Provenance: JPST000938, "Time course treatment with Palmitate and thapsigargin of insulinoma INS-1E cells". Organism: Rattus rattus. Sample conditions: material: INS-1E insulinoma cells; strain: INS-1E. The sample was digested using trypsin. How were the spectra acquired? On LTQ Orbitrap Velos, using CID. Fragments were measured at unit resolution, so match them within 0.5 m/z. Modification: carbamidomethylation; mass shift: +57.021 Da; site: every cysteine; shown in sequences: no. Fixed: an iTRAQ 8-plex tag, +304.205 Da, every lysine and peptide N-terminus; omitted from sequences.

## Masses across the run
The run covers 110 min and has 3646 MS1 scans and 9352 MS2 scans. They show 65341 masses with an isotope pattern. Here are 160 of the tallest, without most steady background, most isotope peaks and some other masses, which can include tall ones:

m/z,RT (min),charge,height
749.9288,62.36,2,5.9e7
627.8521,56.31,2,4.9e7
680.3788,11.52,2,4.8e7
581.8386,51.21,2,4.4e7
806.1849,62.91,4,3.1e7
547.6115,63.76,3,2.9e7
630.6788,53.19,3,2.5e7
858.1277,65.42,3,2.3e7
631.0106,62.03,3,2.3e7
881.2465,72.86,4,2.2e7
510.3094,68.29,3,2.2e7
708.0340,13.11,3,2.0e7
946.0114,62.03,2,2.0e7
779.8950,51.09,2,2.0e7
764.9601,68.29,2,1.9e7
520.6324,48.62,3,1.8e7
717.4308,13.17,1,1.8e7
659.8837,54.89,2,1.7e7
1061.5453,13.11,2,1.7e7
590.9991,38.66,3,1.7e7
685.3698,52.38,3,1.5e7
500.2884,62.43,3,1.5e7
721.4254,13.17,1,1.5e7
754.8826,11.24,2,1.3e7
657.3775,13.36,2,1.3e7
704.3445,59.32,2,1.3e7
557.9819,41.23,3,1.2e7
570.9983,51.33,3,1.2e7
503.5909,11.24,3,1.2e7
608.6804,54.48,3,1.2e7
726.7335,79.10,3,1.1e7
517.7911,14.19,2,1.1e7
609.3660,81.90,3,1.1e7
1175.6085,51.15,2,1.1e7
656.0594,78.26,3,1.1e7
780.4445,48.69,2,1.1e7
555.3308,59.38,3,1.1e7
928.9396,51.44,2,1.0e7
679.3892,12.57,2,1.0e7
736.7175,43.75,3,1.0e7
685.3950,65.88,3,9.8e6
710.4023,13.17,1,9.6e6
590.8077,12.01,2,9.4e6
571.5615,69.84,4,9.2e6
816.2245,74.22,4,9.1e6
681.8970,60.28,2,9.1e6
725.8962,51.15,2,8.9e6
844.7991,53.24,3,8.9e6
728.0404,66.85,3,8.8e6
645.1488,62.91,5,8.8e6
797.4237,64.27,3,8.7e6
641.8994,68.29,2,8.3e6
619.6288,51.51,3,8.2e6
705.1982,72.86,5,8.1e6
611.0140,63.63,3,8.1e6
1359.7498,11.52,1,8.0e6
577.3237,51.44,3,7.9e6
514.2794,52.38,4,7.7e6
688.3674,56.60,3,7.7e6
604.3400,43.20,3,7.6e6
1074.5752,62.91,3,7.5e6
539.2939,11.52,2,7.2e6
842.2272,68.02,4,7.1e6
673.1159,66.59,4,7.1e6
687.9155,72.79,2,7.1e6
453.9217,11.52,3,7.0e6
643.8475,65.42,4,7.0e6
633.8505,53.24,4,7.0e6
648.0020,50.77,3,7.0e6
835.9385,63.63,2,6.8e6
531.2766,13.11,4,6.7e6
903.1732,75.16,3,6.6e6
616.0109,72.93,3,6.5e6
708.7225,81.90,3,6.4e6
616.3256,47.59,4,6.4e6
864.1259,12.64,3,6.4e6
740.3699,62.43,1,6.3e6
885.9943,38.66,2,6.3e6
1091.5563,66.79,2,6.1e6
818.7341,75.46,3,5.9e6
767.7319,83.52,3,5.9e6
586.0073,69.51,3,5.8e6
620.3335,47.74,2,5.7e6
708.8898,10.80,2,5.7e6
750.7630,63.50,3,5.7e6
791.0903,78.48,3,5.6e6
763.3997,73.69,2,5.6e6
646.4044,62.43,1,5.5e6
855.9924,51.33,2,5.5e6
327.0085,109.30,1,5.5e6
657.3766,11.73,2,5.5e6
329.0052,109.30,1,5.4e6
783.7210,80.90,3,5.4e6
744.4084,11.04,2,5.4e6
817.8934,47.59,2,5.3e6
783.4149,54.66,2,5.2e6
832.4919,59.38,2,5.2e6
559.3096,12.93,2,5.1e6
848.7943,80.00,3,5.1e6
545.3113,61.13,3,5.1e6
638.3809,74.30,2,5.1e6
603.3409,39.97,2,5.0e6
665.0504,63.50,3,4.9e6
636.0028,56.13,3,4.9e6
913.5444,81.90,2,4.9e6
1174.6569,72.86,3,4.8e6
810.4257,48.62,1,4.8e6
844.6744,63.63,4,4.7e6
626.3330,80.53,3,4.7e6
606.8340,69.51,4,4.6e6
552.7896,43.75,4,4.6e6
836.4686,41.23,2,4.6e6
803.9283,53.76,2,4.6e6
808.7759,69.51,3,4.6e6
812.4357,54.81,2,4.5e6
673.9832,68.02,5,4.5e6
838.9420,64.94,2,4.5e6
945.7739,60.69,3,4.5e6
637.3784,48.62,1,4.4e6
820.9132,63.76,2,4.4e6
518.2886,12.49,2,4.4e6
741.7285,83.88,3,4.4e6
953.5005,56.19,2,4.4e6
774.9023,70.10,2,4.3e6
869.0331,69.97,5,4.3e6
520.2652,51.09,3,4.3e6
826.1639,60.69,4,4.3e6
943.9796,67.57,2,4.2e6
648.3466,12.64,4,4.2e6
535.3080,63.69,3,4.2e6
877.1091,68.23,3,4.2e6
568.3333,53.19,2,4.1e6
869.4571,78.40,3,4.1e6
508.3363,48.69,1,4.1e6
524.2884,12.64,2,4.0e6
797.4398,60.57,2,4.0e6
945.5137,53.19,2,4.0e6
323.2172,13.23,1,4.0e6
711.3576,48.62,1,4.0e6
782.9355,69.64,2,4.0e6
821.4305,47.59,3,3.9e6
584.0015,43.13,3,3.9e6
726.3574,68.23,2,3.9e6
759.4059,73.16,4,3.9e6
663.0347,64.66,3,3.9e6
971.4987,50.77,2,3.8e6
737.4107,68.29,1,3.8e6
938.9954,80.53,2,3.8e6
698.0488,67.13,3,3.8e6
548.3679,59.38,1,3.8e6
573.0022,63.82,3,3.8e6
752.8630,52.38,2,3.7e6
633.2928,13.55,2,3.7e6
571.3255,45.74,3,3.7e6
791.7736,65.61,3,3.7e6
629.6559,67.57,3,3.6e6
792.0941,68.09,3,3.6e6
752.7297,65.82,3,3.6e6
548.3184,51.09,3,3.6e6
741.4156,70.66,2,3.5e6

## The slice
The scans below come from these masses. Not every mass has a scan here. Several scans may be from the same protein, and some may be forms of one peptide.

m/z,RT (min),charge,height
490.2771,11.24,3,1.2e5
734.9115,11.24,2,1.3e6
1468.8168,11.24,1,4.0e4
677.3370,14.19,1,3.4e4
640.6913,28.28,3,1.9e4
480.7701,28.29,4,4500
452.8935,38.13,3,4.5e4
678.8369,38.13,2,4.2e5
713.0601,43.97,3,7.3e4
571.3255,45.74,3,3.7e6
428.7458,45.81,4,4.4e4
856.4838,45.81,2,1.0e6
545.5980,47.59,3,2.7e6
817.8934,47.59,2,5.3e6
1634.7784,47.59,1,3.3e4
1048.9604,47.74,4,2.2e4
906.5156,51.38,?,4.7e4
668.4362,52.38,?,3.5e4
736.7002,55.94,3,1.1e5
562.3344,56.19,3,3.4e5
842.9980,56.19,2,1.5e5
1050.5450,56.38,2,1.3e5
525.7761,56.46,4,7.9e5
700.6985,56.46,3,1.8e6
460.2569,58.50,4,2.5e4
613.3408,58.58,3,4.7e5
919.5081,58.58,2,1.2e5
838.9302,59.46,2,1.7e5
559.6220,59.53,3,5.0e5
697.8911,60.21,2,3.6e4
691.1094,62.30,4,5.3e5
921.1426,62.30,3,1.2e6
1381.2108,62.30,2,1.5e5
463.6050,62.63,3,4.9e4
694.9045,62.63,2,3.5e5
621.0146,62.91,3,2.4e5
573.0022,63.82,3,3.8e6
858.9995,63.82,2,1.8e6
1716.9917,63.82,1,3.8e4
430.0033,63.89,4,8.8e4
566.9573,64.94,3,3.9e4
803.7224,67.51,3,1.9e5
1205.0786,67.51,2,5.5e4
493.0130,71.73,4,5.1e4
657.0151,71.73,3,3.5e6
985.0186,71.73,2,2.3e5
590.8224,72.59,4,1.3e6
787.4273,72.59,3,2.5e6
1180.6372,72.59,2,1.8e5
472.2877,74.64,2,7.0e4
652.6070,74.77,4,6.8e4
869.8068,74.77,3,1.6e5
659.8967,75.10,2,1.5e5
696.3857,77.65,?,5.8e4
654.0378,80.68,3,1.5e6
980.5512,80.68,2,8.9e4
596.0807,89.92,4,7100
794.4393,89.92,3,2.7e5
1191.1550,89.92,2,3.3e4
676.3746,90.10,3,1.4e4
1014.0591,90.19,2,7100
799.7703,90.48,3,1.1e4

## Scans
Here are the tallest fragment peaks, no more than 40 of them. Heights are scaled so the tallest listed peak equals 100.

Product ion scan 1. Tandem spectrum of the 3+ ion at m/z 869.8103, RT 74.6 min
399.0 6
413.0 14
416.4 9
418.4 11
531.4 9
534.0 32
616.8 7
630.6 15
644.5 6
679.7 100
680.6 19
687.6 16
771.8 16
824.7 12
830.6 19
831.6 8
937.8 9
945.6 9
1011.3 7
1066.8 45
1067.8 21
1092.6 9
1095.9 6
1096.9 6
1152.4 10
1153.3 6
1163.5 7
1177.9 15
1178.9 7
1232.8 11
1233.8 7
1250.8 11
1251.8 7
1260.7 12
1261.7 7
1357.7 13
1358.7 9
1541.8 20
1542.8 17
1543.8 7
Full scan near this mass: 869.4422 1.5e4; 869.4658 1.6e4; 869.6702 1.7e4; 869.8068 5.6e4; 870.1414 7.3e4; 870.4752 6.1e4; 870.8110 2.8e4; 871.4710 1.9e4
Peptide call: ILVGHLEPSPPAFDGELDLQR 90%
Labelled peaks:
b5 2+ 413.0
y3 416.4
b1 418.4
y4 531.4
b7 2+ 534.0
b3 630.6
y5 644.5
y12 2+ 679.7
b4 687.6
y14 2+ 771.8
b5 824.7
y7 830.6
y7 13C 831.6
b6 937.8
y8 945.6
b7 1066.8
b7 13C 1067.8
y9 1092.6
y20 2+ 1095.9
b18 2+ 1096.9
b9-H2O 1232.8
b9-H2O 13C 1233.8
b9 1250.8
b9 13C 1251.8
y11 1260.7
y11 13C 1261.7
y12 1357.7
y12 13C 1358.7
y14 1541.8
y14 13C 1542.8

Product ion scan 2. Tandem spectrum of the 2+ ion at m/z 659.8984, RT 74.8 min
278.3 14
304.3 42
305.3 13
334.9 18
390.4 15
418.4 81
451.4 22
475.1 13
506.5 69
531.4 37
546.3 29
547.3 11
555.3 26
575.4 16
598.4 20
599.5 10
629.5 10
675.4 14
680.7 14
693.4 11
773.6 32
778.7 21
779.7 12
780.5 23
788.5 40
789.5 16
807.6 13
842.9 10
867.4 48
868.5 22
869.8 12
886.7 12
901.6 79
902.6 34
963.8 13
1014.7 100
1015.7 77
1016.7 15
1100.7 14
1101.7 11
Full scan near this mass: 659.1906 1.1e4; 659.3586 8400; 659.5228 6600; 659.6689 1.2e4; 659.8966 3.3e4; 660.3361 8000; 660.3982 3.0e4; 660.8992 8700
Peptide call: LLLELEER 99%
Labelled peaks:
y2 304.3
a1 390.4
b1 418.4
y7 2+ 451.4
b2 531.4
y4 546.3
y4 13C 547.3
y5 675.4
b4 773.6
y6 788.5
y6 13C 789.5
b5 886.7
y7 901.6
y7 13C 902.6

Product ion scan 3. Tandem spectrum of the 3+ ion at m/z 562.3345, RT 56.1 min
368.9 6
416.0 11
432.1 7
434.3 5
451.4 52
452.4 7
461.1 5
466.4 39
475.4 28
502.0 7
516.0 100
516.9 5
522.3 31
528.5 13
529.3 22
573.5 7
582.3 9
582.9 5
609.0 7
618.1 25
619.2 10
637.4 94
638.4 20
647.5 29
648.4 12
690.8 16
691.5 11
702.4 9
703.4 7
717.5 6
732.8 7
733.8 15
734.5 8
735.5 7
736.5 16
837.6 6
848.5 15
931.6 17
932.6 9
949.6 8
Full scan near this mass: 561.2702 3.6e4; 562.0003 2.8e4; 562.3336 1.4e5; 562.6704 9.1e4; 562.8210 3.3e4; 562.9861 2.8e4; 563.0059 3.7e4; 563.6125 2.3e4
Peptide call: ETLSLTVDAK 99%
Labelled peaks:
y4 2+ 368.9
b5-H2O 2+ 416.0
b1 434.3
y1 451.4
y1 13C 452.4
b6-H2O 2+ 466.4
b6 2+ 475.4
b7-H2O 2+ 516.0
y2 522.3
b8-H2O 2+ 573.5
b8 2+ 582.3
b9-H2O 2+ 609.0
b9 2+ 618.1
y3 637.4
y3 13C 638.4
b4-H2O 717.5
b4 735.5
y4 736.5
y5 837.6
b5 848.5
b6-H2O 931.6
b6-H2O 13C 932.6
b6 949.6

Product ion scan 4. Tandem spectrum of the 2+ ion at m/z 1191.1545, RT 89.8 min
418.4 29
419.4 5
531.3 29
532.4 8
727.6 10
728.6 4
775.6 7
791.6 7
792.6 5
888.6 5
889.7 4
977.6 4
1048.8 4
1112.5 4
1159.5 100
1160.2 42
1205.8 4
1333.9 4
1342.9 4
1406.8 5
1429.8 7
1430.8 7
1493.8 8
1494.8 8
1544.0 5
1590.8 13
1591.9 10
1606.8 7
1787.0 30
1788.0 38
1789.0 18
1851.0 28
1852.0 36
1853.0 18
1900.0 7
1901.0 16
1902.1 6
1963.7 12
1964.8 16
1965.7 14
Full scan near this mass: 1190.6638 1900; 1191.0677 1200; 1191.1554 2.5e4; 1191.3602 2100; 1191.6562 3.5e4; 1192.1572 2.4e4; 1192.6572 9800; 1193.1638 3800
Peptide call: ILPFLSTEQAADILM(+15.99)ATAR 99%
Labelled peaks:
b1 or y4 418.4
b2 531.3
b2 13C 532.4
b4 775.6
y7 791.6
b5 888.6
y9 977.6
y11-NH3 1159.5
b8 1205.8
b9 1333.9
y13 1406.8
y14 1493.8
y14 13C 1494.8
b12 1590.8
b12 13C 1591.9
y15 1606.8
y17 1851.0
y17 13C 1852.0

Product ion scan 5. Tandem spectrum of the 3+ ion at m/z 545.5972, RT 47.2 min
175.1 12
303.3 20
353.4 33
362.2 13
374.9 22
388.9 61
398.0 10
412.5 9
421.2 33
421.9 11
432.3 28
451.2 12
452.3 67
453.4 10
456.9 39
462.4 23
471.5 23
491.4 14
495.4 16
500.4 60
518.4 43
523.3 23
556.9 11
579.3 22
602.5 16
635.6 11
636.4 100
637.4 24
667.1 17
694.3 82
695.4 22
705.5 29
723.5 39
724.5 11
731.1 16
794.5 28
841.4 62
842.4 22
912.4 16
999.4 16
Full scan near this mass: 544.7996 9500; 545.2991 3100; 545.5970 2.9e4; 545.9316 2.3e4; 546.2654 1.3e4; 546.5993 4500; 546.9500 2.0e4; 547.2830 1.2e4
Peptide call: FALSAM(+15.99)DM(+15.99)EQR 99%
Labelled peaks:
y1 175.1
y2 303.3
b5-H2O 2+ 388.9
b5 2+ 398.0
y6 2+ 421.2
y3 432.3
b1 452.3
b1 13C 453.4
y7 2+ 456.9
b6-H2O 2+ 462.4
b6 2+ 471.5
y8-H2O 2+ 491.4
a2 495.4
y8 2+ 500.4
b2 523.3
y9 2+ 556.9
y4 579.3
b8 2+ 602.5
b3 636.4
b3 13C 637.4
b9 2+ 667.1
y5 694.3
y5 13C 695.4
b4-H2O 705.5
b4 723.5
b4 13C 724.5
b10 2+ 731.1
b5 794.5
y6 841.4
y6 13C 842.4
y7 912.4
y8 999.4

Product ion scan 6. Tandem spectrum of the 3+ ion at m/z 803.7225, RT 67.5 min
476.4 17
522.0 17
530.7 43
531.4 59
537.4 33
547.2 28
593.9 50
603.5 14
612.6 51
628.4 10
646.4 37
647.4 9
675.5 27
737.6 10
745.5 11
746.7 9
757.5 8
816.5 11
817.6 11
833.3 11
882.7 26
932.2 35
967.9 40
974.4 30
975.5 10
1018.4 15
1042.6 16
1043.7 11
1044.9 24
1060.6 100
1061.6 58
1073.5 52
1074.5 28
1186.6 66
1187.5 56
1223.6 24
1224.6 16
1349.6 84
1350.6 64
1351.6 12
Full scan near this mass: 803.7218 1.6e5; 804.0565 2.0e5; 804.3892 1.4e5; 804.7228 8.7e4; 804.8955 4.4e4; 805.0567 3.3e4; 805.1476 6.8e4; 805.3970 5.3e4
Peptide call: CYCADVIYPM(+15.99)AVVATAER 99%
Labelled peaks:
y4 476.4
y10-H2O 2+ 522.0
y10 2+ 530.7
b6 2+ 537.4
y5 547.2
b7 2+ 593.9
y11-H2O 2+ 603.5
y11 2+ 612.6
b2 628.4
y6 646.4
y6 13C 647.4
b8 2+ 675.5
y7 745.5
y8 816.5
b11 2+ 833.3
b12 2+ or y16-H2O 2+ 882.7
b13 2+ 932.2
b14 2+ 967.9
b5 974.4
b5 13C 975.5
b15 2+ 1018.4
y10 1060.6
y10 13C 1061.6
b6 1073.5
b6 13C 1074.5
b7 1186.6
b7 13C 1187.5
y11 1223.6
y11 13C 1224.6
b8 1349.6
b8 13C 1350.6

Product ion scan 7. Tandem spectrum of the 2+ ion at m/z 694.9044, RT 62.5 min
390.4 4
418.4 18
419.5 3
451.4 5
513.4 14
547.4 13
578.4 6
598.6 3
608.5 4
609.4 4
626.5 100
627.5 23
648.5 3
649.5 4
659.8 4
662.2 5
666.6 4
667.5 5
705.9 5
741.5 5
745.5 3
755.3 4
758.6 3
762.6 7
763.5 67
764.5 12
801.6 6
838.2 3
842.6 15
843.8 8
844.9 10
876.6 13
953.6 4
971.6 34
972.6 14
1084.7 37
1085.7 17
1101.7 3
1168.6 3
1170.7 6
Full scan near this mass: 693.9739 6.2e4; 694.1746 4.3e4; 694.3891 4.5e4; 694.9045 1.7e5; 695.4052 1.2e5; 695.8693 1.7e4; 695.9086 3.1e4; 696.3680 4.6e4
Peptide call: IETDLPQIR 99%
Labelled peaks:
a1 390.4
b1 418.4
b1 13C 419.5
y4 513.4
b2 547.4
y5-H2O 608.5
y5-NH3 609.4
y5 626.5
y5 13C 627.5
b3 648.5
y6 741.5
b4-H2O 745.5
b4 763.5
b4 13C 764.5
y7 842.6
y7 13C 843.8
b5 876.6
y8-H2O 953.6
y8 971.6
y8 13C 972.6
b7-NH3 1084.7
b7-NH3 13C 1085.7
b7 1101.7

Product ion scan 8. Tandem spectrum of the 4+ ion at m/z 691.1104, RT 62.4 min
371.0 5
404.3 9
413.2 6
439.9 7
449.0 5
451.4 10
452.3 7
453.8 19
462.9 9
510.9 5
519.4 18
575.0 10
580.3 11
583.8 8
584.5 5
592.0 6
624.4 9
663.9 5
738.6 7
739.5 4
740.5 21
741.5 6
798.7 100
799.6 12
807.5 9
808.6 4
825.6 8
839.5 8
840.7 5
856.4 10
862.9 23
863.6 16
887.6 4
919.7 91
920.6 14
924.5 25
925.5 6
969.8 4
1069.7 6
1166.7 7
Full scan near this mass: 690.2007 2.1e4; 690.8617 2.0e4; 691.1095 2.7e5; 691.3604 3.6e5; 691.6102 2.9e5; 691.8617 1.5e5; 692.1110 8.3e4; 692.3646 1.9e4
Peptide call: M(+15.99)TANSVLEPGSSEVSLVCEK 99%
Labelled peaks:
y3 2+ 371.0
y1 451.4
b6 2+ 462.9
b7 2+ 519.4
y2 580.3
b3 624.4
y3 740.5
y3 13C 741.5
y12 2+ 798.7
b5-H2O 807.5
b5-H2O 13C 808.6
b5 825.6
y4 839.5
y4 13C 840.7
y13 2+ 862.9
y14 2+ 919.7
b6 924.5
b6 13C 925.5
y17 2+ 1069.7
b8 1166.7

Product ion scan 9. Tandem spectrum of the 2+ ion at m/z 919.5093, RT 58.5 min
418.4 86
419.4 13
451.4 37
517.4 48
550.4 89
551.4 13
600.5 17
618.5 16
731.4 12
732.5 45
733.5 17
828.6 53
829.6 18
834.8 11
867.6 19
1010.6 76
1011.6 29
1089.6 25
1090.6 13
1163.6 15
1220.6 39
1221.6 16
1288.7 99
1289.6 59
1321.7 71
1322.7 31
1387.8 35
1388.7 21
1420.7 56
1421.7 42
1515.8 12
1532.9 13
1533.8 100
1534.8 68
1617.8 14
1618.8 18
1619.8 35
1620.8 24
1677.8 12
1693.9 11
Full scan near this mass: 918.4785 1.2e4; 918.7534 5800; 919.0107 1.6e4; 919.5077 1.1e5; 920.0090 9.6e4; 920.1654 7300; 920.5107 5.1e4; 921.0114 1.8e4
Peptide call: LVTGGYDYDVK 99%
Labelled peaks:
b1 418.4
b1 13C 419.4
y1 451.4
b2 517.4
y2 550.4
y2 13C 551.4
b3-H2O 600.5
b3 618.5
b5 732.5
b5 13C 733.5
y4 828.6
y4 13C 829.6
a6 867.6
b7 1010.6
b7 13C 1011.6
y6-NH3 1089.6
y6-NH3 13C 1090.6
y7 1163.6
y8 1220.6
y8 13C 1221.6
b9 1288.7
b9 13C 1289.6
y9 1321.7
y9 13C 1322.7
b10 1387.8
b10 13C 1388.7
y10 1420.7
y10 13C 1421.7

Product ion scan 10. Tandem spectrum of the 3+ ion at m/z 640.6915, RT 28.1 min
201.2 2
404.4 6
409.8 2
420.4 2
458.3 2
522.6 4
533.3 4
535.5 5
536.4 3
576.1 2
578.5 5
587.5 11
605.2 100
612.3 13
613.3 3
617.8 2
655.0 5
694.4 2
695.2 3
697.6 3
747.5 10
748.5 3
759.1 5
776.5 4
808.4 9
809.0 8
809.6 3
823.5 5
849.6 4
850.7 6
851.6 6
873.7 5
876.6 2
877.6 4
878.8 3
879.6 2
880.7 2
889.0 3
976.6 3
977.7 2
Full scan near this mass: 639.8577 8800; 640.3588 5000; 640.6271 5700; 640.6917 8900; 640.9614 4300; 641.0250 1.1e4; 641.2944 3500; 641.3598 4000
Peptide call: VEVDEKPGPADR 99%
Labelled peaks:
b1 404.4
y4 458.3
b2 533.3
y8 2+ 587.5
y6 612.3
y6 13C 613.3
b6 2+ 655.0
b4 747.5
b4 13C 748.5
y11 2+ 759.1
b11 2+ 873.7
b5 876.6

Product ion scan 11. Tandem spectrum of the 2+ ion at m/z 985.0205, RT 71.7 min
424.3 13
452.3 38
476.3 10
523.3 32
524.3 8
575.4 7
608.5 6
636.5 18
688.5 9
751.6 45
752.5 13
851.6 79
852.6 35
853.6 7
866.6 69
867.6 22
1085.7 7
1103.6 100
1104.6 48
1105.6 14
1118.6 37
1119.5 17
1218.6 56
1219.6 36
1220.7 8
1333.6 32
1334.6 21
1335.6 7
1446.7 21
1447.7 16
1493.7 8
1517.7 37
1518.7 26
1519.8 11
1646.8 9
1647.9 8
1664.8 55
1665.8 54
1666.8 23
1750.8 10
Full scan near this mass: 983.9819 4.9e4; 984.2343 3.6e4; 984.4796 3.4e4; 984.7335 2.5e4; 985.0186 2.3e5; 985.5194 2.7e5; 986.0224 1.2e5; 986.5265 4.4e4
Peptide call: FAIDDHDYLVSLTR 99%
Labelled peaks:
a1 424.3
b1 452.3
y4 476.3
b2 523.3
b2 13C 524.3
y5 575.4
a3 608.5
b3 636.5
y6 688.5
b4 751.6
b4 13C 752.5
y7 851.6
y7 13C 852.6
b5 866.6
b5 13C 867.6
y9-H2O 1085.7
y9 1103.6
y9 13C 1104.6
b7 1118.6
b7 13C 1119.5
y10 1218.6
y10 13C 1219.6
y11 1333.6
y11 13C 1334.6
y12 1446.7
y12 13C 1447.7
b10 1493.7
y13 1517.7
y13 13C 1518.7

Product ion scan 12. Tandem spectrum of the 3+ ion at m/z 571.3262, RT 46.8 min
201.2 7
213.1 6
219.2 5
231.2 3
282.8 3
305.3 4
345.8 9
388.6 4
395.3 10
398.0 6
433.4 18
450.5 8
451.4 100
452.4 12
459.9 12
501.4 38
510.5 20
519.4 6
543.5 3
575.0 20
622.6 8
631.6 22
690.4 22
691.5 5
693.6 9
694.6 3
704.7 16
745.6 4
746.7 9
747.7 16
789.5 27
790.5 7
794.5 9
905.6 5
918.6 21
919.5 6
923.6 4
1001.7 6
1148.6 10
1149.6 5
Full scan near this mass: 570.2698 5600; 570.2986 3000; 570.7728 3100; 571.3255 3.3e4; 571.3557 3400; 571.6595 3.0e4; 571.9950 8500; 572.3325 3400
Peptide call: QQEVETELK 99%
Labelled peaks:
y2 2+ 282.8
b3 2+ 345.8
b4 2+ 395.3
y4 2+ 398.0
b1 433.4
y1 451.4
y1 13C 452.4
b5 2+ 459.9
b6-H2O 2+ 501.4
b6 2+ 510.5
b2-H2O 543.5
b7 2+ 575.0
b8-H2O 2+ 622.6
b8 2+ or y8-H2O 2+ 631.6
b3 690.4
b3 13C 691.5
y3 693.6
y3 13C 694.6
b4 789.5
b4 13C 790.5
y4 794.5
y5-H2O 905.6
b5 918.6
b5 13C 919.5
y5 923.6
b6-H2O 1001.7
b7 1148.6
b7 13C 1149.6

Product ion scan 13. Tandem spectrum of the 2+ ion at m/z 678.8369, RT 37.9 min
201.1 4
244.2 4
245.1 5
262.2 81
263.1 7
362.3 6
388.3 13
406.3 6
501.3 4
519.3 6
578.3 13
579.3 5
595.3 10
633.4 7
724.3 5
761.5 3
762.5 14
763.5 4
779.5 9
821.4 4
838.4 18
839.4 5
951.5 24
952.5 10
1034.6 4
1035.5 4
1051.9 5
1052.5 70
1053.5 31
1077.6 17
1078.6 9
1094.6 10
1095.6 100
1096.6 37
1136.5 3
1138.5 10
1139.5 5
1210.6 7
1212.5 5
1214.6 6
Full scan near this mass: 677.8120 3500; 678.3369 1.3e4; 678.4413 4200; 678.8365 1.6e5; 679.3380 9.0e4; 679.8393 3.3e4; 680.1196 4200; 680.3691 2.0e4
Peptide call: TLNEW(+31.99)DSR 90%
Labelled peaks:
y2-H2O 244.2
y2-NH3 245.1
y2 262.2
b1 406.3
b2-H2O 501.3
b2 519.3
y4-NH3 578.3
y4-NH3 13C 579.3
y4 595.3
b3 633.4
y5 724.3
b4 762.5
b4 13C 763.5
y6-NH3 821.4
y6 838.4
y6 13C 839.4
y7 951.5
y7 13C 952.5
b6-H2O 1077.6
b6 1095.6
b6 13C 1096.6

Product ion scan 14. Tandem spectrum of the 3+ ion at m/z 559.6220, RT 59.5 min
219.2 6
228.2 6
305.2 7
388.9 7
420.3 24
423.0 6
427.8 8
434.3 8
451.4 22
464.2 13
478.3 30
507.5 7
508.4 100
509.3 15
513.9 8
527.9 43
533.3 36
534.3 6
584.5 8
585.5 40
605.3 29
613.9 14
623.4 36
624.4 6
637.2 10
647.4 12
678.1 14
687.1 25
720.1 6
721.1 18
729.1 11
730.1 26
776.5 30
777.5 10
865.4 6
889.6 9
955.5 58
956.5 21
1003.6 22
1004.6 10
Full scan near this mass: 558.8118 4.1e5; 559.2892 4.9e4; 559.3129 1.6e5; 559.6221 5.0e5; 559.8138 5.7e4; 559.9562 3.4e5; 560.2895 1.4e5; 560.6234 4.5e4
Peptide call: EGVGYDEDGK 99%
Labelled peaks:
y1 451.4
y2 508.4
y2 13C 509.3
b7 2+ 527.9
b8 2+ 585.5
y3 623.4
y3 13C 624.4
b4 647.4

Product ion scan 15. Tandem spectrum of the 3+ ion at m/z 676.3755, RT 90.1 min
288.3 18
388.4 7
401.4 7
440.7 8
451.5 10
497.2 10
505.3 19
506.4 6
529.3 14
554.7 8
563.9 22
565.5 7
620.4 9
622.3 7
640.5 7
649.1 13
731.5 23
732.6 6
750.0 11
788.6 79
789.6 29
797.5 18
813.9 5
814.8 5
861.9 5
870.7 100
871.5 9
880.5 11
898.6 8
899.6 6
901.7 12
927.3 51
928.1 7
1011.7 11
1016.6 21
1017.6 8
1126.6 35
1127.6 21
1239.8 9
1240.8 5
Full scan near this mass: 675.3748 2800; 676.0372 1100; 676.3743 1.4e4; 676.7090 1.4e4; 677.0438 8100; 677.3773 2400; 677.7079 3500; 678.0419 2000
Peptide call: TVYETLDIGW(+15.99)QLLR 90%
Labelled peaks:
y2 288.3
y3 401.4
y7 2+ 451.5
b2 505.3
b2 13C 506.4
y4 529.3
b7 2+ 563.9
y9 2+ 565.5
b8 2+ 620.4
a3 640.5
b9 2+ 649.1
y5 731.5
y5 13C 732.6
b10 2+ 750.0
y6 788.6
y6 13C 789.6
b4 797.5
b11 2+ 813.9
b12 2+ 870.7
b5-H2O 880.5
b5 898.6
b5 13C 899.6
y7 901.7
b13 2+ 927.3
b6 1011.7
y8 1016.6
y8 13C 1017.6
b7 1126.6
b7 13C 1127.6
b8 1239.8
b8 13C 1240.8

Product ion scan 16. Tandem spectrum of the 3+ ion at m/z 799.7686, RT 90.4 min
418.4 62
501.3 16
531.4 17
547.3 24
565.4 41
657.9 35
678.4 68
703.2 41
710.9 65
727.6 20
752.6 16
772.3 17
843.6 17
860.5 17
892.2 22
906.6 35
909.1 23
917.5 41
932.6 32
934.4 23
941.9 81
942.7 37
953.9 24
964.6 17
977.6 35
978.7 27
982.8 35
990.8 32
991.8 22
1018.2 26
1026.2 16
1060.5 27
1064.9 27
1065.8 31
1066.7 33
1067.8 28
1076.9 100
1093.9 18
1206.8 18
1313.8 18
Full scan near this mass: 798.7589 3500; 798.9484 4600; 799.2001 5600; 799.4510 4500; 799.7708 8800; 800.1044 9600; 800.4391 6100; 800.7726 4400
Peptide call: ILP(+15.99)FLSTEQAADILM(+15.99)ATAR 35%
Labelled peaks:
b1 or y4 418.4
b2 531.4
y5-H2O 547.3
y5 565.4
y6 678.4
b10 2+ 710.9
b13 2+ 860.5
y8 906.6
y17 2+ 934.4
y9 977.6
y9 13C 978.7
y18 2+ or b15 2+ 990.8
b16 2+ 1026.2
b17 2+ 1076.9

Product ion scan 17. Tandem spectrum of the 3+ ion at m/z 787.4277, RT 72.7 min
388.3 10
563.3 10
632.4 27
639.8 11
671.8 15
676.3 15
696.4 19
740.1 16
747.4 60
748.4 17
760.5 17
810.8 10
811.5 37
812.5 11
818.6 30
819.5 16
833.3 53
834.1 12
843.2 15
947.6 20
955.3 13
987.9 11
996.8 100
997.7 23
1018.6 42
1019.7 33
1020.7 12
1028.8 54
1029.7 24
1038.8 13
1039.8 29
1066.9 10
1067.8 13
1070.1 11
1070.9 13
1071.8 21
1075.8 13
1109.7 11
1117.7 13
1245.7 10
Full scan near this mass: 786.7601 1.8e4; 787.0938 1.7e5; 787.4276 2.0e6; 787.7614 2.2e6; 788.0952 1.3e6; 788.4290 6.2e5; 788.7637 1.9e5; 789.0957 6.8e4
Peptide call: M(+15.99)EDDKVAEAAIQIFR 99%
Labelled peaks:
y4 or b2-H2O 563.3
b6 2+ 671.8
y5 676.3
b3 696.4
y6 747.4
y6 13C 748.4
b4 811.5
b4 13C 812.5
y7 818.6
y7 13C 819.5
y12 2+ 833.3
b10 2+ 843.2
y8 947.6
y14 2+ 955.3
y9 1018.6
y9 13C 1019.7
y10 1117.7

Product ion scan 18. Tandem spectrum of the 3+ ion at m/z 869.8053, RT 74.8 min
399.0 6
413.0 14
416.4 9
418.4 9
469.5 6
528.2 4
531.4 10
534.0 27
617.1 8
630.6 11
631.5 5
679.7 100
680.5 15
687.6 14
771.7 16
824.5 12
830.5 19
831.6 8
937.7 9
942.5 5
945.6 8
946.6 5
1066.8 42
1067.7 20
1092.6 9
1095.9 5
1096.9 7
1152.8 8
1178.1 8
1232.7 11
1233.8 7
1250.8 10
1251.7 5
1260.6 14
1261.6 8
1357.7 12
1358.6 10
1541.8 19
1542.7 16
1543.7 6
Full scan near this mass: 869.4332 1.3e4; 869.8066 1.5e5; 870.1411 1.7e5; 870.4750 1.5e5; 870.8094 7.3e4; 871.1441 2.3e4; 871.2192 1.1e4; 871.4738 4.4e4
Same precursor as scan 1 and at about the same time. The peaks in common include that scan's y8, y9, y11, y12, y12 2+, y14, y14 2+ and y20 2+.
Peptide call: ILVGHLEPSPPAFDGELDLQR 99%
Labelled peaks:
b5 2+ 413.0
y3 416.4
b1 418.4
b6 2+ 469.5
y4 531.4
b7 2+ 534.0
b9-H2O 2+ 617.1
b3 630.6
b3 13C 631.5
y12 2+ 679.7
b4 687.6
y14 2+ 771.7
b5 824.5
y7 830.5
y7 13C 831.6
b6 937.7
y8 945.6
y8 13C 946.6
b7 1066.8
b7 13C 1067.7
y9 1092.6
y20 2+ 1095.9
b18 2+ 1096.9
b9 1250.8
b9 13C 1251.7
y11 1260.6
y11 13C 1261.6
y12 1357.7
y12 13C 1358.6
y14 1541.8
y14 13C 1542.7

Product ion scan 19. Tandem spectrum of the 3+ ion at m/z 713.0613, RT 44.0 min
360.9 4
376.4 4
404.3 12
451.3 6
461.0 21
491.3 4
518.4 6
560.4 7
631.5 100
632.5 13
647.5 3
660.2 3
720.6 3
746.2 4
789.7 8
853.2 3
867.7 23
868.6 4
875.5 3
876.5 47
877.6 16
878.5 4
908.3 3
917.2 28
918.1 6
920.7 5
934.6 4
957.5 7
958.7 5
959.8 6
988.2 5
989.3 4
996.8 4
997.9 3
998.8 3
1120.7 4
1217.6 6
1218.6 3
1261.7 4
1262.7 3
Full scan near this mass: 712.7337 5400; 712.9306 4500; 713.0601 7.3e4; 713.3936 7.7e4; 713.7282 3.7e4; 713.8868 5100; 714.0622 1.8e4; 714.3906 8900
Peptide call: VGVSGGDPEDAEIRK 99%
Labelled peaks:
y3 2+ 360.9
a1 376.4
b1 404.3
y1 451.3
y5 2+ 461.0
y6 2+ 518.4
b3 560.4
y8 2+ 631.5
b4 647.5
y3 720.6
y11 2+ 746.2
y12 2+ 789.7
y14 2+ 867.7
b7 876.5
b7 13C 877.6
y5 920.7
b10 1217.6
b10 13C 1218.6
y8 1261.7
y8 13C 1262.7

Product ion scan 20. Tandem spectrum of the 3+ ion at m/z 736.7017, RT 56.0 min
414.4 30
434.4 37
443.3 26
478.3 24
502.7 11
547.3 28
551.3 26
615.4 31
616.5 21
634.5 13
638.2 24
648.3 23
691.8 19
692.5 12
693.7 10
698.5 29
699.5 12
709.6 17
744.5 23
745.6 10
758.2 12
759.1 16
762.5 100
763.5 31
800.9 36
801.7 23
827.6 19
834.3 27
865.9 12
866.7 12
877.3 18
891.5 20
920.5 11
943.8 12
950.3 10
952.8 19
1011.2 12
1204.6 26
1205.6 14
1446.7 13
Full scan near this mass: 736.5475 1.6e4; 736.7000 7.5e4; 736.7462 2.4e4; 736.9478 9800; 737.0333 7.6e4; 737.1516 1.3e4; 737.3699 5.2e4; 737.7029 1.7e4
Peptide call: EISQPTEDLEFHGVM(+15.99)R 99%
Labelled peaks:
b1 434.4
y4 478.3
y8 2+ 502.7
b2 547.3
y9-H2O 2+ 551.3
y5 615.4
b3 634.5
b4-H2O or y6-H2O 744.5
b4 or y6 762.5
b12 2+ 865.9
y7 891.5
b8 1204.6
b8 13C 1205.6
y12 or b10 1446.7

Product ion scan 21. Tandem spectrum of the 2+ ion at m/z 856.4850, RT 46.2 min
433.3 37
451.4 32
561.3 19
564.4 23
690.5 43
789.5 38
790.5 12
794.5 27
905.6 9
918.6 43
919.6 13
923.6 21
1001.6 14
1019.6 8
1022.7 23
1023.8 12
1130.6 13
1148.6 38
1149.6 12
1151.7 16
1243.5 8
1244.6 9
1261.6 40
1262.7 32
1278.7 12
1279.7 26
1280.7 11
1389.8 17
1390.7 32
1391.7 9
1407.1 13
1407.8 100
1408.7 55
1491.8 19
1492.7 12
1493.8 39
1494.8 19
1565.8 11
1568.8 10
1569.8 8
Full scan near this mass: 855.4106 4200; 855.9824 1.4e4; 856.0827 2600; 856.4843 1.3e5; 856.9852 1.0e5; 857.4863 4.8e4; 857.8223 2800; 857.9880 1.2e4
The same neutral mass as scan 12, in a different charge state. Shared peaks include that scan's b1, b3, b4, b5, b7, y1, y4 and y5.
Peptide call: QQEVETELK 99%
Labelled peaks:
b1 433.3
y1 451.4
b2 561.3
y2 564.4
b3 690.5
b4 789.5
b4 13C 790.5
y4 794.5
y5-H2O 905.6
b5 918.6
b5 13C 919.6
y5 923.6
b6-H2O 1001.6
b6 1019.6
y6 1022.7
y6 13C 1023.8
b7-H2O 1130.6
b7 1148.6
b7 13C 1149.6
y7 1151.7
b8-NH3 1244.6
b8 1261.6
b8 13C 1262.7
y8 1279.7
y8 13C 1280.7

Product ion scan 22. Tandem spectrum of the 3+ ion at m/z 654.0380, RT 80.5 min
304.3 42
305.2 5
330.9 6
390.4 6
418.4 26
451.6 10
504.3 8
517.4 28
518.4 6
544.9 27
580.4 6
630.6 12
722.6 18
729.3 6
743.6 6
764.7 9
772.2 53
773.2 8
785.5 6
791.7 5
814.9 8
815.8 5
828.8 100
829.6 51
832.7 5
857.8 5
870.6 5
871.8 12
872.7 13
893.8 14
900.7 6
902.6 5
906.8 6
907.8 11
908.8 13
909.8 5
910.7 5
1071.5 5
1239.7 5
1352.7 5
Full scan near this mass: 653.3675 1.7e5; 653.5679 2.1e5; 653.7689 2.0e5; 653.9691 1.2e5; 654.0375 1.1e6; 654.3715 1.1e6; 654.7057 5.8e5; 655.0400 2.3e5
Peptide call: LVILEGELERAEER 99%
Labelled peaks:
y2 304.3
y5 2+ 330.9
a1 390.4
b1 418.4
y7 2+ 451.6
y4 504.3
b2 517.4
b2 13C 518.4
y9 2+ 544.9
b3 630.6
y12 2+ 722.6
b4 743.6
b11 2+ 764.7
y13 2+ 772.2
b12 2+ 828.8
b5 872.7
b13 2+ 893.8
y7 902.6
y9-NH3 1071.5

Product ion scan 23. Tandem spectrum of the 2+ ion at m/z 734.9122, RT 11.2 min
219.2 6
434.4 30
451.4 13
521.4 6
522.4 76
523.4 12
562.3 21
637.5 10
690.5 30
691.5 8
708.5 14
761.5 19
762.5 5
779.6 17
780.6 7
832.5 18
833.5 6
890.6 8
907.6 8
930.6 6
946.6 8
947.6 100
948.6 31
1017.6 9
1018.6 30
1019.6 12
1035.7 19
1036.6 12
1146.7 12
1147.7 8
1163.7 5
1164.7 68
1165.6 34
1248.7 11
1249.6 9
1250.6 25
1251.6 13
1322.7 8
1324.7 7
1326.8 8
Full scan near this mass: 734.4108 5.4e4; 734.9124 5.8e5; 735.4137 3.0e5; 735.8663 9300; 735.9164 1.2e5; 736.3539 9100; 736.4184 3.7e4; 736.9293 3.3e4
Peptide call: EQQAADAK 99%
Labelled peaks:
b1 434.4
y1 451.4
y2 522.4
y2 13C 523.4
b2 562.3
y3 637.5
b3 690.5
y4 708.5
b4 761.5
y5 779.6
y5 13C 780.6
b5 832.5
b5 13C 833.5
y6-NH3 890.6
y6 907.6
b6-NH3 930.6
b6 947.6
b6 13C 948.6
y7-H2O 1017.6
b7 1018.6
b7 13C 1019.6
y7 1035.7
y7 13C 1036.6

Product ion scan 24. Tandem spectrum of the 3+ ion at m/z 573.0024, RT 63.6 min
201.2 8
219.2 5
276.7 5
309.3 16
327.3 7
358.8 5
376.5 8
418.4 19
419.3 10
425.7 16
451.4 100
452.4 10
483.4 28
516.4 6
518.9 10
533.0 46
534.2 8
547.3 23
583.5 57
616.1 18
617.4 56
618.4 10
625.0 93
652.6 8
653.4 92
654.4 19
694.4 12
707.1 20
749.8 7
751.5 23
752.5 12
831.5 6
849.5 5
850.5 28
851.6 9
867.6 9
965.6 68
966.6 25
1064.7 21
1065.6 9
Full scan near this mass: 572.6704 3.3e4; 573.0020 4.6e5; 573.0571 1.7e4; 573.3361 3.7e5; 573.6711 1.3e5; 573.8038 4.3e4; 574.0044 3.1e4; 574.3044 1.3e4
Peptide call: IEFGVDVTTK 99%
Labelled peaks:
y2 2+ 276.7
y3 2+ 327.3
b1 418.4
y1 451.4
y1 13C 452.4
b6 2+ 483.4
b7 2+ 533.0
b2 547.3
b8 2+ 583.5
b9-H2O 2+ 625.0
y3 653.4
y3 13C 654.4
b3 694.4
b4 751.5
y4 752.5
y5-H2O 849.5
b5 850.5
b5 13C 851.6
y5 867.6
b6 965.6
b7 1064.7
b7 13C 1065.6

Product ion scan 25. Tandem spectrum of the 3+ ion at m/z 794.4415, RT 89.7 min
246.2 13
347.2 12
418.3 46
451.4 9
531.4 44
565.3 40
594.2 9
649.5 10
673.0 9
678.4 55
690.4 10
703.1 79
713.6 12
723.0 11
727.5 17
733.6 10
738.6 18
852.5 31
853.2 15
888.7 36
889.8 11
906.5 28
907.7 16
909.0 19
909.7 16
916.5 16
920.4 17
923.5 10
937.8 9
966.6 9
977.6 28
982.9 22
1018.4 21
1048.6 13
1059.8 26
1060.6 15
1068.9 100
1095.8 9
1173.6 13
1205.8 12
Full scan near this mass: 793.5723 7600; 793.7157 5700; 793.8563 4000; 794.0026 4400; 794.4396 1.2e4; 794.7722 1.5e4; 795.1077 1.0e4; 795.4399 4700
Same neutral mass as scan 4, at another charge and at about the same time. Shared peaks include scan 4's b2, b5, b8 and y9.
Peptide call: ILPFLSTEQAADILM(+15.99)ATAR 99%
Labelled peaks:
y2 246.2
y3 347.2
y4 or b1 418.3
b2 531.4
y5 565.3
y6 678.4
b10 2+ 703.1
b11 2+ or y14-H2O 2+ 738.6
b13 2+ 852.5
b5 888.7
b5 13C 889.8
y8 906.5
y8 13C 907.7
b14 2+ 909.0
y9 977.6
y18 2+ or b15 2+ 982.9
b16 2+ 1018.4
y10 1048.6
b17-H2O 2+ 1059.8
b17 2+ 1068.9
b8 1205.8

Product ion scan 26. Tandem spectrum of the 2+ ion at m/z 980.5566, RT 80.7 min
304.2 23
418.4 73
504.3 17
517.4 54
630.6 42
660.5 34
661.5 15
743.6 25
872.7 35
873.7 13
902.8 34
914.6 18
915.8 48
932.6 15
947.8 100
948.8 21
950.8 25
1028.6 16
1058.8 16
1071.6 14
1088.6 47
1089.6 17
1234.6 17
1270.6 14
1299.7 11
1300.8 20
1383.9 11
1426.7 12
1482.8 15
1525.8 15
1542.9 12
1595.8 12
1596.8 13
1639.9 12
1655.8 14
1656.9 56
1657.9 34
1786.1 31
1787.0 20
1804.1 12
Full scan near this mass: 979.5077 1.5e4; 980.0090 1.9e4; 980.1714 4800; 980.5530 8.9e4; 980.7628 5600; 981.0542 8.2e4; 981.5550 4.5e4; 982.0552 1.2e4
Same neutral mass as scan 22, at another charge and at about the same time. Shared peaks include that scan's b1, b2, b3, b4, b5, y2, y4 and y7.
Peptide call: LVILEGELERAEER 99%
Labelled peaks:
y2 304.2
b1 418.4
y4 504.3
b2 517.4
b3 630.6
y5 660.5
y5 13C 661.5
b4 743.6
b5 872.7
b5 13C 873.7
y7 902.8
b7 1058.8
y9-NH3 1071.6
y9 1088.6
y9 13C 1089.6
b9 1300.8
y12-NH3 1426.7
y13-NH3 1525.8
y13 1542.9
b12 1656.9
b12 13C 1657.9
b13 1786.1
b13 13C 1787.0

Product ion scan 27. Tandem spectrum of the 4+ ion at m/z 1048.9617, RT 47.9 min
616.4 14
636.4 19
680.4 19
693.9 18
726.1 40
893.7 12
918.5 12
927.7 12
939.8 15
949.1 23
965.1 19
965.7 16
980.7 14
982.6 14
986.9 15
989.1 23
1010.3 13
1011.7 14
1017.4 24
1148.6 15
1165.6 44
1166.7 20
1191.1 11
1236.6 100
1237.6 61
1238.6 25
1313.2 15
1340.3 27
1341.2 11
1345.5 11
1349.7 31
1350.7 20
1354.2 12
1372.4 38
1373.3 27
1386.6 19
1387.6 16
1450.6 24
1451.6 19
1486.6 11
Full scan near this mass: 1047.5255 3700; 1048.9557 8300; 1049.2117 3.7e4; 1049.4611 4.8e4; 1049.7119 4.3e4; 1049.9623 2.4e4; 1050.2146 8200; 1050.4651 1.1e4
Peptide call: M(+15.99)LDACAHSEDPEHDISGEM(+15.99)SSAHIAQGSQESCITR 90%
Labelled peaks:
y5 636.4
b3 680.4
b10 2+ 726.1
b23 3+ 949.1
b14 2+ 965.1
b6 982.6
b25 3+ 1010.3
y10-NH3 or y31 3+ 1148.6
y10 1165.6
y10 13C 1166.7
y11 1236.6
y11 13C 1237.6
b34 3+ 1340.3
y12 1349.7
y12 13C 1350.7
b22 2+ 1354.2
y25 2+ 1372.4
b10 1450.6
b10 13C 1451.6
y13 1486.6

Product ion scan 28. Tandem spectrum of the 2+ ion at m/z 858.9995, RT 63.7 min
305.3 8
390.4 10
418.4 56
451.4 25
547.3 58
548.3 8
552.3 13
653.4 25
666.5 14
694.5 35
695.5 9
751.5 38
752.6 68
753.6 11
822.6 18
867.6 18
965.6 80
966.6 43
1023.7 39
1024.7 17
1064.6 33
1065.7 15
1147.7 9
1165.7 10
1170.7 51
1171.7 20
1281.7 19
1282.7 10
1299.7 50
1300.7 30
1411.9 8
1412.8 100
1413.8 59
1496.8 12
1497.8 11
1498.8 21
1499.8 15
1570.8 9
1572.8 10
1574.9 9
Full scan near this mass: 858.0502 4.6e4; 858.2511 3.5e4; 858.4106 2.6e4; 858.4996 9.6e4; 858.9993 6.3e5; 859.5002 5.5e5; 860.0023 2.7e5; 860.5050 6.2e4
Same neutral mass as scan 24, at another charge and at about the same time. The peaks in common include scan 24's b3, b4, b6, b7, y1, y3, y4 and y5.
Peptide call: IEFGVDVTTK 99%
Labelled peaks:
a1 390.4
b1 418.4
y1 451.4
b2 547.3
b2 13C 548.3
y2 552.3
y3 653.4
a3 666.5
b3 694.5
b3 13C 695.5
b4 751.5
y4 752.6
y4 13C 753.6
y5 867.6
b6 965.6
y6 966.6
y7 1023.7
y7 13C 1024.7
b7 1064.6
b7 13C 1065.7
b8-H2O 1147.7
b8 1165.7
y8 1170.7
y8 13C 1171.7
y9-H2O 1281.7
y9-H2O 13C 1282.7
y9 1299.7
y9 13C 1300.7

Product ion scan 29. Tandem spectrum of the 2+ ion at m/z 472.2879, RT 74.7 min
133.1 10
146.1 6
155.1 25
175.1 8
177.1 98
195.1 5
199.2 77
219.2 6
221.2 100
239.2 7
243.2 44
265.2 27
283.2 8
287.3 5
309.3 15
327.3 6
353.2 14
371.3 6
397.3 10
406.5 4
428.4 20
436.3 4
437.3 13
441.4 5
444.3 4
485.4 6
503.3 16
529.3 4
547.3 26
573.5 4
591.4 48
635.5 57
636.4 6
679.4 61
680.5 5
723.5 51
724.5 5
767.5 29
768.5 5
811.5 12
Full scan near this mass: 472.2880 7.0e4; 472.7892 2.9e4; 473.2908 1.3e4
Peptide call: none found

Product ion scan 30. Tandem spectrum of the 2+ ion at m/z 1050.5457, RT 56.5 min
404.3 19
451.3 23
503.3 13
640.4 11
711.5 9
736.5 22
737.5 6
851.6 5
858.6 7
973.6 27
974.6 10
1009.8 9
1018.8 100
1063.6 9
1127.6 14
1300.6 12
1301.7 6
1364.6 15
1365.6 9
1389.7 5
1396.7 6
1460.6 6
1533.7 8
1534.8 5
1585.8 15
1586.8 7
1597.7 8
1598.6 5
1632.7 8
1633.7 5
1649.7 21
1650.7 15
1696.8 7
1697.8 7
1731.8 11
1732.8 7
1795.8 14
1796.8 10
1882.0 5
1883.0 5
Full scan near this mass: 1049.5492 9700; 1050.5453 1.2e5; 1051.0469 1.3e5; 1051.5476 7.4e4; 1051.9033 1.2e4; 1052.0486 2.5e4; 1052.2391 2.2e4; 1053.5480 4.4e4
Peptide call: VVHAFDM(+15.99)EDLGDK 99%
Labelled peaks:
b1 404.3
y1 451.3
b2 503.3
b3 640.4
b4 711.5
y4 736.5
y4 13C 737.5
y5 851.6
b5 858.6
b6 973.6
b6 13C 974.6
y7 1127.6
b9 1364.6
b9 13C 1365.6
y9 1389.7
y10 1460.6
b11 1534.8
y11 1597.7
y11 13C 1598.6
b12-NH3 1632.7
b12-NH3 13C 1633.7
b12 1649.7
b12 13C 1650.7
y12 1696.8
y12 13C 1697.8

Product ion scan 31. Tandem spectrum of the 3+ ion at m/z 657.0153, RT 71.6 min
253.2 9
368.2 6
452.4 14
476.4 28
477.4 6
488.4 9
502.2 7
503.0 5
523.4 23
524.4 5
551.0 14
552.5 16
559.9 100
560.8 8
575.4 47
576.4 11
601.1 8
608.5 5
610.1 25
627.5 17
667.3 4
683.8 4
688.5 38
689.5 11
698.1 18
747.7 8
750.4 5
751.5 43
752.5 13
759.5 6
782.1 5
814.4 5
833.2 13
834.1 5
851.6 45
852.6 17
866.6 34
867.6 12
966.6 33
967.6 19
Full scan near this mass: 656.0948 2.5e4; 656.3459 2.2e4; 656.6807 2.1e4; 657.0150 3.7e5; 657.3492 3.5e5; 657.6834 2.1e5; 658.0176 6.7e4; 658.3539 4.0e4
Same neutral mass as scan 11, at another charge and at about the same time. The peaks in common include that scan's b1, b2, b4, b5, y4, y5, y6 and y7.
Peptide call: FAIDDHDYLVSLTR 99%
Labelled peaks:
b1 452.4
y4 476.4
y4 13C 477.4
b2 523.4
b2 13C 524.4
b7-H2O 2+ 551.0
y9 2+ 552.5
b7 2+ 559.9
y5 575.4
y5 13C 576.4
y10-H2O 2+ 601.1
a3 608.5
y10 2+ 610.1
y11 2+ 667.3
y6 688.5
y6 13C 689.5
b9 2+ 698.1
b10 2+ 747.7
y13-H2O 2+ 750.4
b4 751.5
b4 13C 752.5
y13 2+ 759.5
b11-H2O 2+ 782.1
y7 851.6
y7 13C 852.6
b5 866.6
b5 13C 867.6
y8 966.6
y8 13C 967.6

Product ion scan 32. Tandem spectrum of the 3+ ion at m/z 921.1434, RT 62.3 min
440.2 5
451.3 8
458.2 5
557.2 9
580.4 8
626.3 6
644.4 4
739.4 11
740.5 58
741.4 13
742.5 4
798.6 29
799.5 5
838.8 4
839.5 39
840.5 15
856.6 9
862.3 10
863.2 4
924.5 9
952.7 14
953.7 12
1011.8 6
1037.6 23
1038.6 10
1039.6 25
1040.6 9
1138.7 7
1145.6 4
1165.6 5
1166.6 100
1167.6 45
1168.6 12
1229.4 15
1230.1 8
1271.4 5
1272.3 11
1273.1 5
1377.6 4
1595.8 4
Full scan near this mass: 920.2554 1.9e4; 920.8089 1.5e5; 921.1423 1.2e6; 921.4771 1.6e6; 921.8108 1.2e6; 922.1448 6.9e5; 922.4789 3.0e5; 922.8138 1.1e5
The same neutral mass as scan 8, at another charge and at about the same time. Recurring here: scan 8's b6, b8, y1, y2, y3, y4 and y12 2+.
Peptide call: M(+15.99)TANSVLEPGSSEVSLVCEK 99%
Labelled peaks:
y1 451.3
y2 580.4
y3 740.5
y3 13C 741.4
y12 2+ 798.6
y4 839.5
y4 13C 840.5
b14 2+ 862.3
b6 924.5
y5 952.7
b17 2+ 1011.8
b7 1037.6
b7 13C 1038.6
y6 1039.6
y6 13C 1040.6
y7 1138.7
b8 1166.6
b8 13C 1167.6
y12 1595.8

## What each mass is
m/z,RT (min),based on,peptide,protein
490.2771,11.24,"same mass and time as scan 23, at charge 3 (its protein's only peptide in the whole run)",EQQAADAK,Arfgap2 (rests on one peptide)
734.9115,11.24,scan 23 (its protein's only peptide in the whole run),EQQAADAK,Arfgap2 (rests on one peptide)
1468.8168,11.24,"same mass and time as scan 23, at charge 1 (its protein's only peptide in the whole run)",EQQAADAK,Arfgap2 (rests on one peptide)
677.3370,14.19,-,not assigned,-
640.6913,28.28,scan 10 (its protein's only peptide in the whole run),VEVDEKPGPADR,Arhgef1 (rests on one peptide)
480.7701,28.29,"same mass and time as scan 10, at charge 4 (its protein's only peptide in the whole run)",VEVDEKPGPADR,Arhgef1 (rests on one peptide)
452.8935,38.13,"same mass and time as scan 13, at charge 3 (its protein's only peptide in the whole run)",TLNEW(+31.99)DSR,Eif3d (rests on one peptide)
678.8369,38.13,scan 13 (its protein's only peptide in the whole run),TLNEW(+31.99)DSR,Eif3d (rests on one peptide)
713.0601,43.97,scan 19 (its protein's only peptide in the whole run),VGVSGGDPEDAEIRK,Man1a2 (rests on one peptide)
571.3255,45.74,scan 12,QQEVETELK,Snrnp70
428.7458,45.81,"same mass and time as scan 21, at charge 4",QQEVETELK,Snrnp70
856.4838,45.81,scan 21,QQEVETELK,Snrnp70
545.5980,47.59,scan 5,FALSAM(+15.99)DM(+15.99)EQR,Gls
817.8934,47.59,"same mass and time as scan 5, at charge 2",FALSAM(+15.99)DM(+15.99)EQR,Gls
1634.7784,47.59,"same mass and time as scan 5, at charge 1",FALSAM(+15.99)DM(+15.99)EQR,Gls
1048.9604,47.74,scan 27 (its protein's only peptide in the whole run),M(+15.99)LDACAHSEDPEHDISGEM(+15.99)SSAHIAQGSQESCITR,Usp34 (rests on one peptide)
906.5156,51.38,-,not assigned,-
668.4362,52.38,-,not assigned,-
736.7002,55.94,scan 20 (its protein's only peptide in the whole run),EISQPTEDLEFHGVM(+15.99)R,Afdn (rests on one peptide)
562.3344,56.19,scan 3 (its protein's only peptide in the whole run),ETLSLTVDAK,Ppp6r3 (rests on one peptide)
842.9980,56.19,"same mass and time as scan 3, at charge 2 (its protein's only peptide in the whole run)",ETLSLTVDAK,Ppp6r3 (rests on one peptide)
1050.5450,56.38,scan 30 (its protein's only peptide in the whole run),VVHAFDM(+15.99)EDLGDK,Cisd1 (rests on one peptide)
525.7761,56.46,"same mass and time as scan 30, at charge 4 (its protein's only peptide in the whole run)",VVHAFDM(+15.99)EDLGDK,Cisd1 (rests on one peptide)
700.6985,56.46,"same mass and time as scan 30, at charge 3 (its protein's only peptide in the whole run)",VVHAFDM(+15.99)EDLGDK,Cisd1 (rests on one peptide)
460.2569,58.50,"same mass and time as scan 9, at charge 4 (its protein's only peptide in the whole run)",LVTGGYDYDVK,Wdr70 (rests on one peptide)
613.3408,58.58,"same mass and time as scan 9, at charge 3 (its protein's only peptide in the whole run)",LVTGGYDYDVK,Wdr70 (rests on one peptide)
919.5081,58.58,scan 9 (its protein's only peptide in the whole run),LVTGGYDYDVK,Wdr70 (rests on one peptide)
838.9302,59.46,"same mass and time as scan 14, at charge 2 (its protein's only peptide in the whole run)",EGVGYDEDGK,Iqank1 (rests on one peptide)
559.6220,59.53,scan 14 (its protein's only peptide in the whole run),EGVGYDEDGK,Iqank1 (rests on one peptide)
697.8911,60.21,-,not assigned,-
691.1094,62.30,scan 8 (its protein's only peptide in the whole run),M(+15.99)TANSVLEPGSSEVSLVCEK,Ro60 (rests on one peptide)
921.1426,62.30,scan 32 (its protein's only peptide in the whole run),M(+15.99)TANSVLEPGSSEVSLVCEK,Ro60 (rests on one peptide)
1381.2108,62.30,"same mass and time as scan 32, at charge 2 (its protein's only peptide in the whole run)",M(+15.99)TANSVLEPGSSEVSLVCEK,Ro60 (rests on one peptide)
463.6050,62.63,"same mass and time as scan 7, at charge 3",IETDLPQIR,Pds5a
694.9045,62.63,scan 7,IETDLPQIR,Pds5a
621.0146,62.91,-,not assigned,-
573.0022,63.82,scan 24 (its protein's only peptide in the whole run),IEFGVDVTTK,Paics (rests on one peptide)
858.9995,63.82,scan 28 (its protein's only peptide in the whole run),IEFGVDVTTK,Paics (rests on one peptide)
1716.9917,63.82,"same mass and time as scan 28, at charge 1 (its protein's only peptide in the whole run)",IEFGVDVTTK,Paics (rests on one peptide)
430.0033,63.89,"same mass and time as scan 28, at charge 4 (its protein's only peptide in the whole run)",IEFGVDVTTK,Paics (rests on one peptide)
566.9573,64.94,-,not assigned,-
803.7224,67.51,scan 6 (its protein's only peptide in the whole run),CYCADVIYPM(+15.99)AVVATAER,Rae1 (rests on one peptide)
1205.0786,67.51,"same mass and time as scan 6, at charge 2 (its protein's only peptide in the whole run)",CYCADVIYPM(+15.99)AVVATAER,Rae1 (rests on one peptide)
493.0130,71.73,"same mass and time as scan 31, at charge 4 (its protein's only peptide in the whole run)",FAIDDHDYLVSLTR,Pip4k2c (rests on one peptide)
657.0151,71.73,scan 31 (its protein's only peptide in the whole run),FAIDDHDYLVSLTR,Pip4k2c (rests on one peptide)
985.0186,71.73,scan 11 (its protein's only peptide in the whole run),FAIDDHDYLVSLTR,Pip4k2c (rests on one peptide)
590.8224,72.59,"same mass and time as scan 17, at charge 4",M(+15.99)EDDKVAEAAIQIFR,Pds5a
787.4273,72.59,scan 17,M(+15.99)EDDKVAEAAIQIFR,Pds5a
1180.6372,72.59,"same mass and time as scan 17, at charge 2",M(+15.99)EDDKVAEAAIQIFR,Pds5a
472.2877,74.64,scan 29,not assigned,-
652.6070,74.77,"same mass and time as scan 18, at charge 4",ILVGHLEPSPPAFDGELDLQR,Zfp219
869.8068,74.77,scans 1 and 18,ILVGHLEPSPPAFDGELDLQR,Zfp219
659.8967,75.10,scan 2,LLLELEER,Zfp219
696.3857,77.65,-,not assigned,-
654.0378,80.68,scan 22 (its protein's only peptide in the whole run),LVILEGELERAEER,Tpm4 (rests on one peptide)
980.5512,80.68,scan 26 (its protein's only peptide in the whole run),LVILEGELERAEER,Tpm4 (rests on one peptide)
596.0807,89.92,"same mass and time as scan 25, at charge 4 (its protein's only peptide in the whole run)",ILPFLSTEQAADILM(+15.99)ATAR,Patl1 (rests on one peptide)
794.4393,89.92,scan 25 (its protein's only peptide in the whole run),ILPFLSTEQAADILM(+15.99)ATAR,Patl1 (rests on one peptide)
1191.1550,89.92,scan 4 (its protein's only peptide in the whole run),ILPFLSTEQAADILM(+15.99)ATAR,Patl1 (rests on one peptide)
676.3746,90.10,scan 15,TVYETLDIGW(+15.99)QLLR,Atp6v1b2
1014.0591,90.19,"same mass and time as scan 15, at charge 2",TVYETLDIGW(+15.99)QLLR,Atp6v1b2
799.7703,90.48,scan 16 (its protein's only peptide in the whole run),ILP(+15.99)FLSTEQAADILM(+15.99)ATAR (only a guess),"Patl1, if the peptide is right (rests on one peptide)"

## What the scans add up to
- Scans 1, 2 and 18: 2 peptides of Zinc finger protein 219 (Zfp219, A6KEF7, Rattus norvegicus). These scans cover residues 8-28 and 123-130 of its 726 residues.
- Scans 7 and 17: 2 peptides of Sister chromatid cohesion protein PDS5 homolog A (Pds5a, A4L9P7, Rattus norvegicus). These scans cover residues 688-702 and 708-716 of its 1333 residues.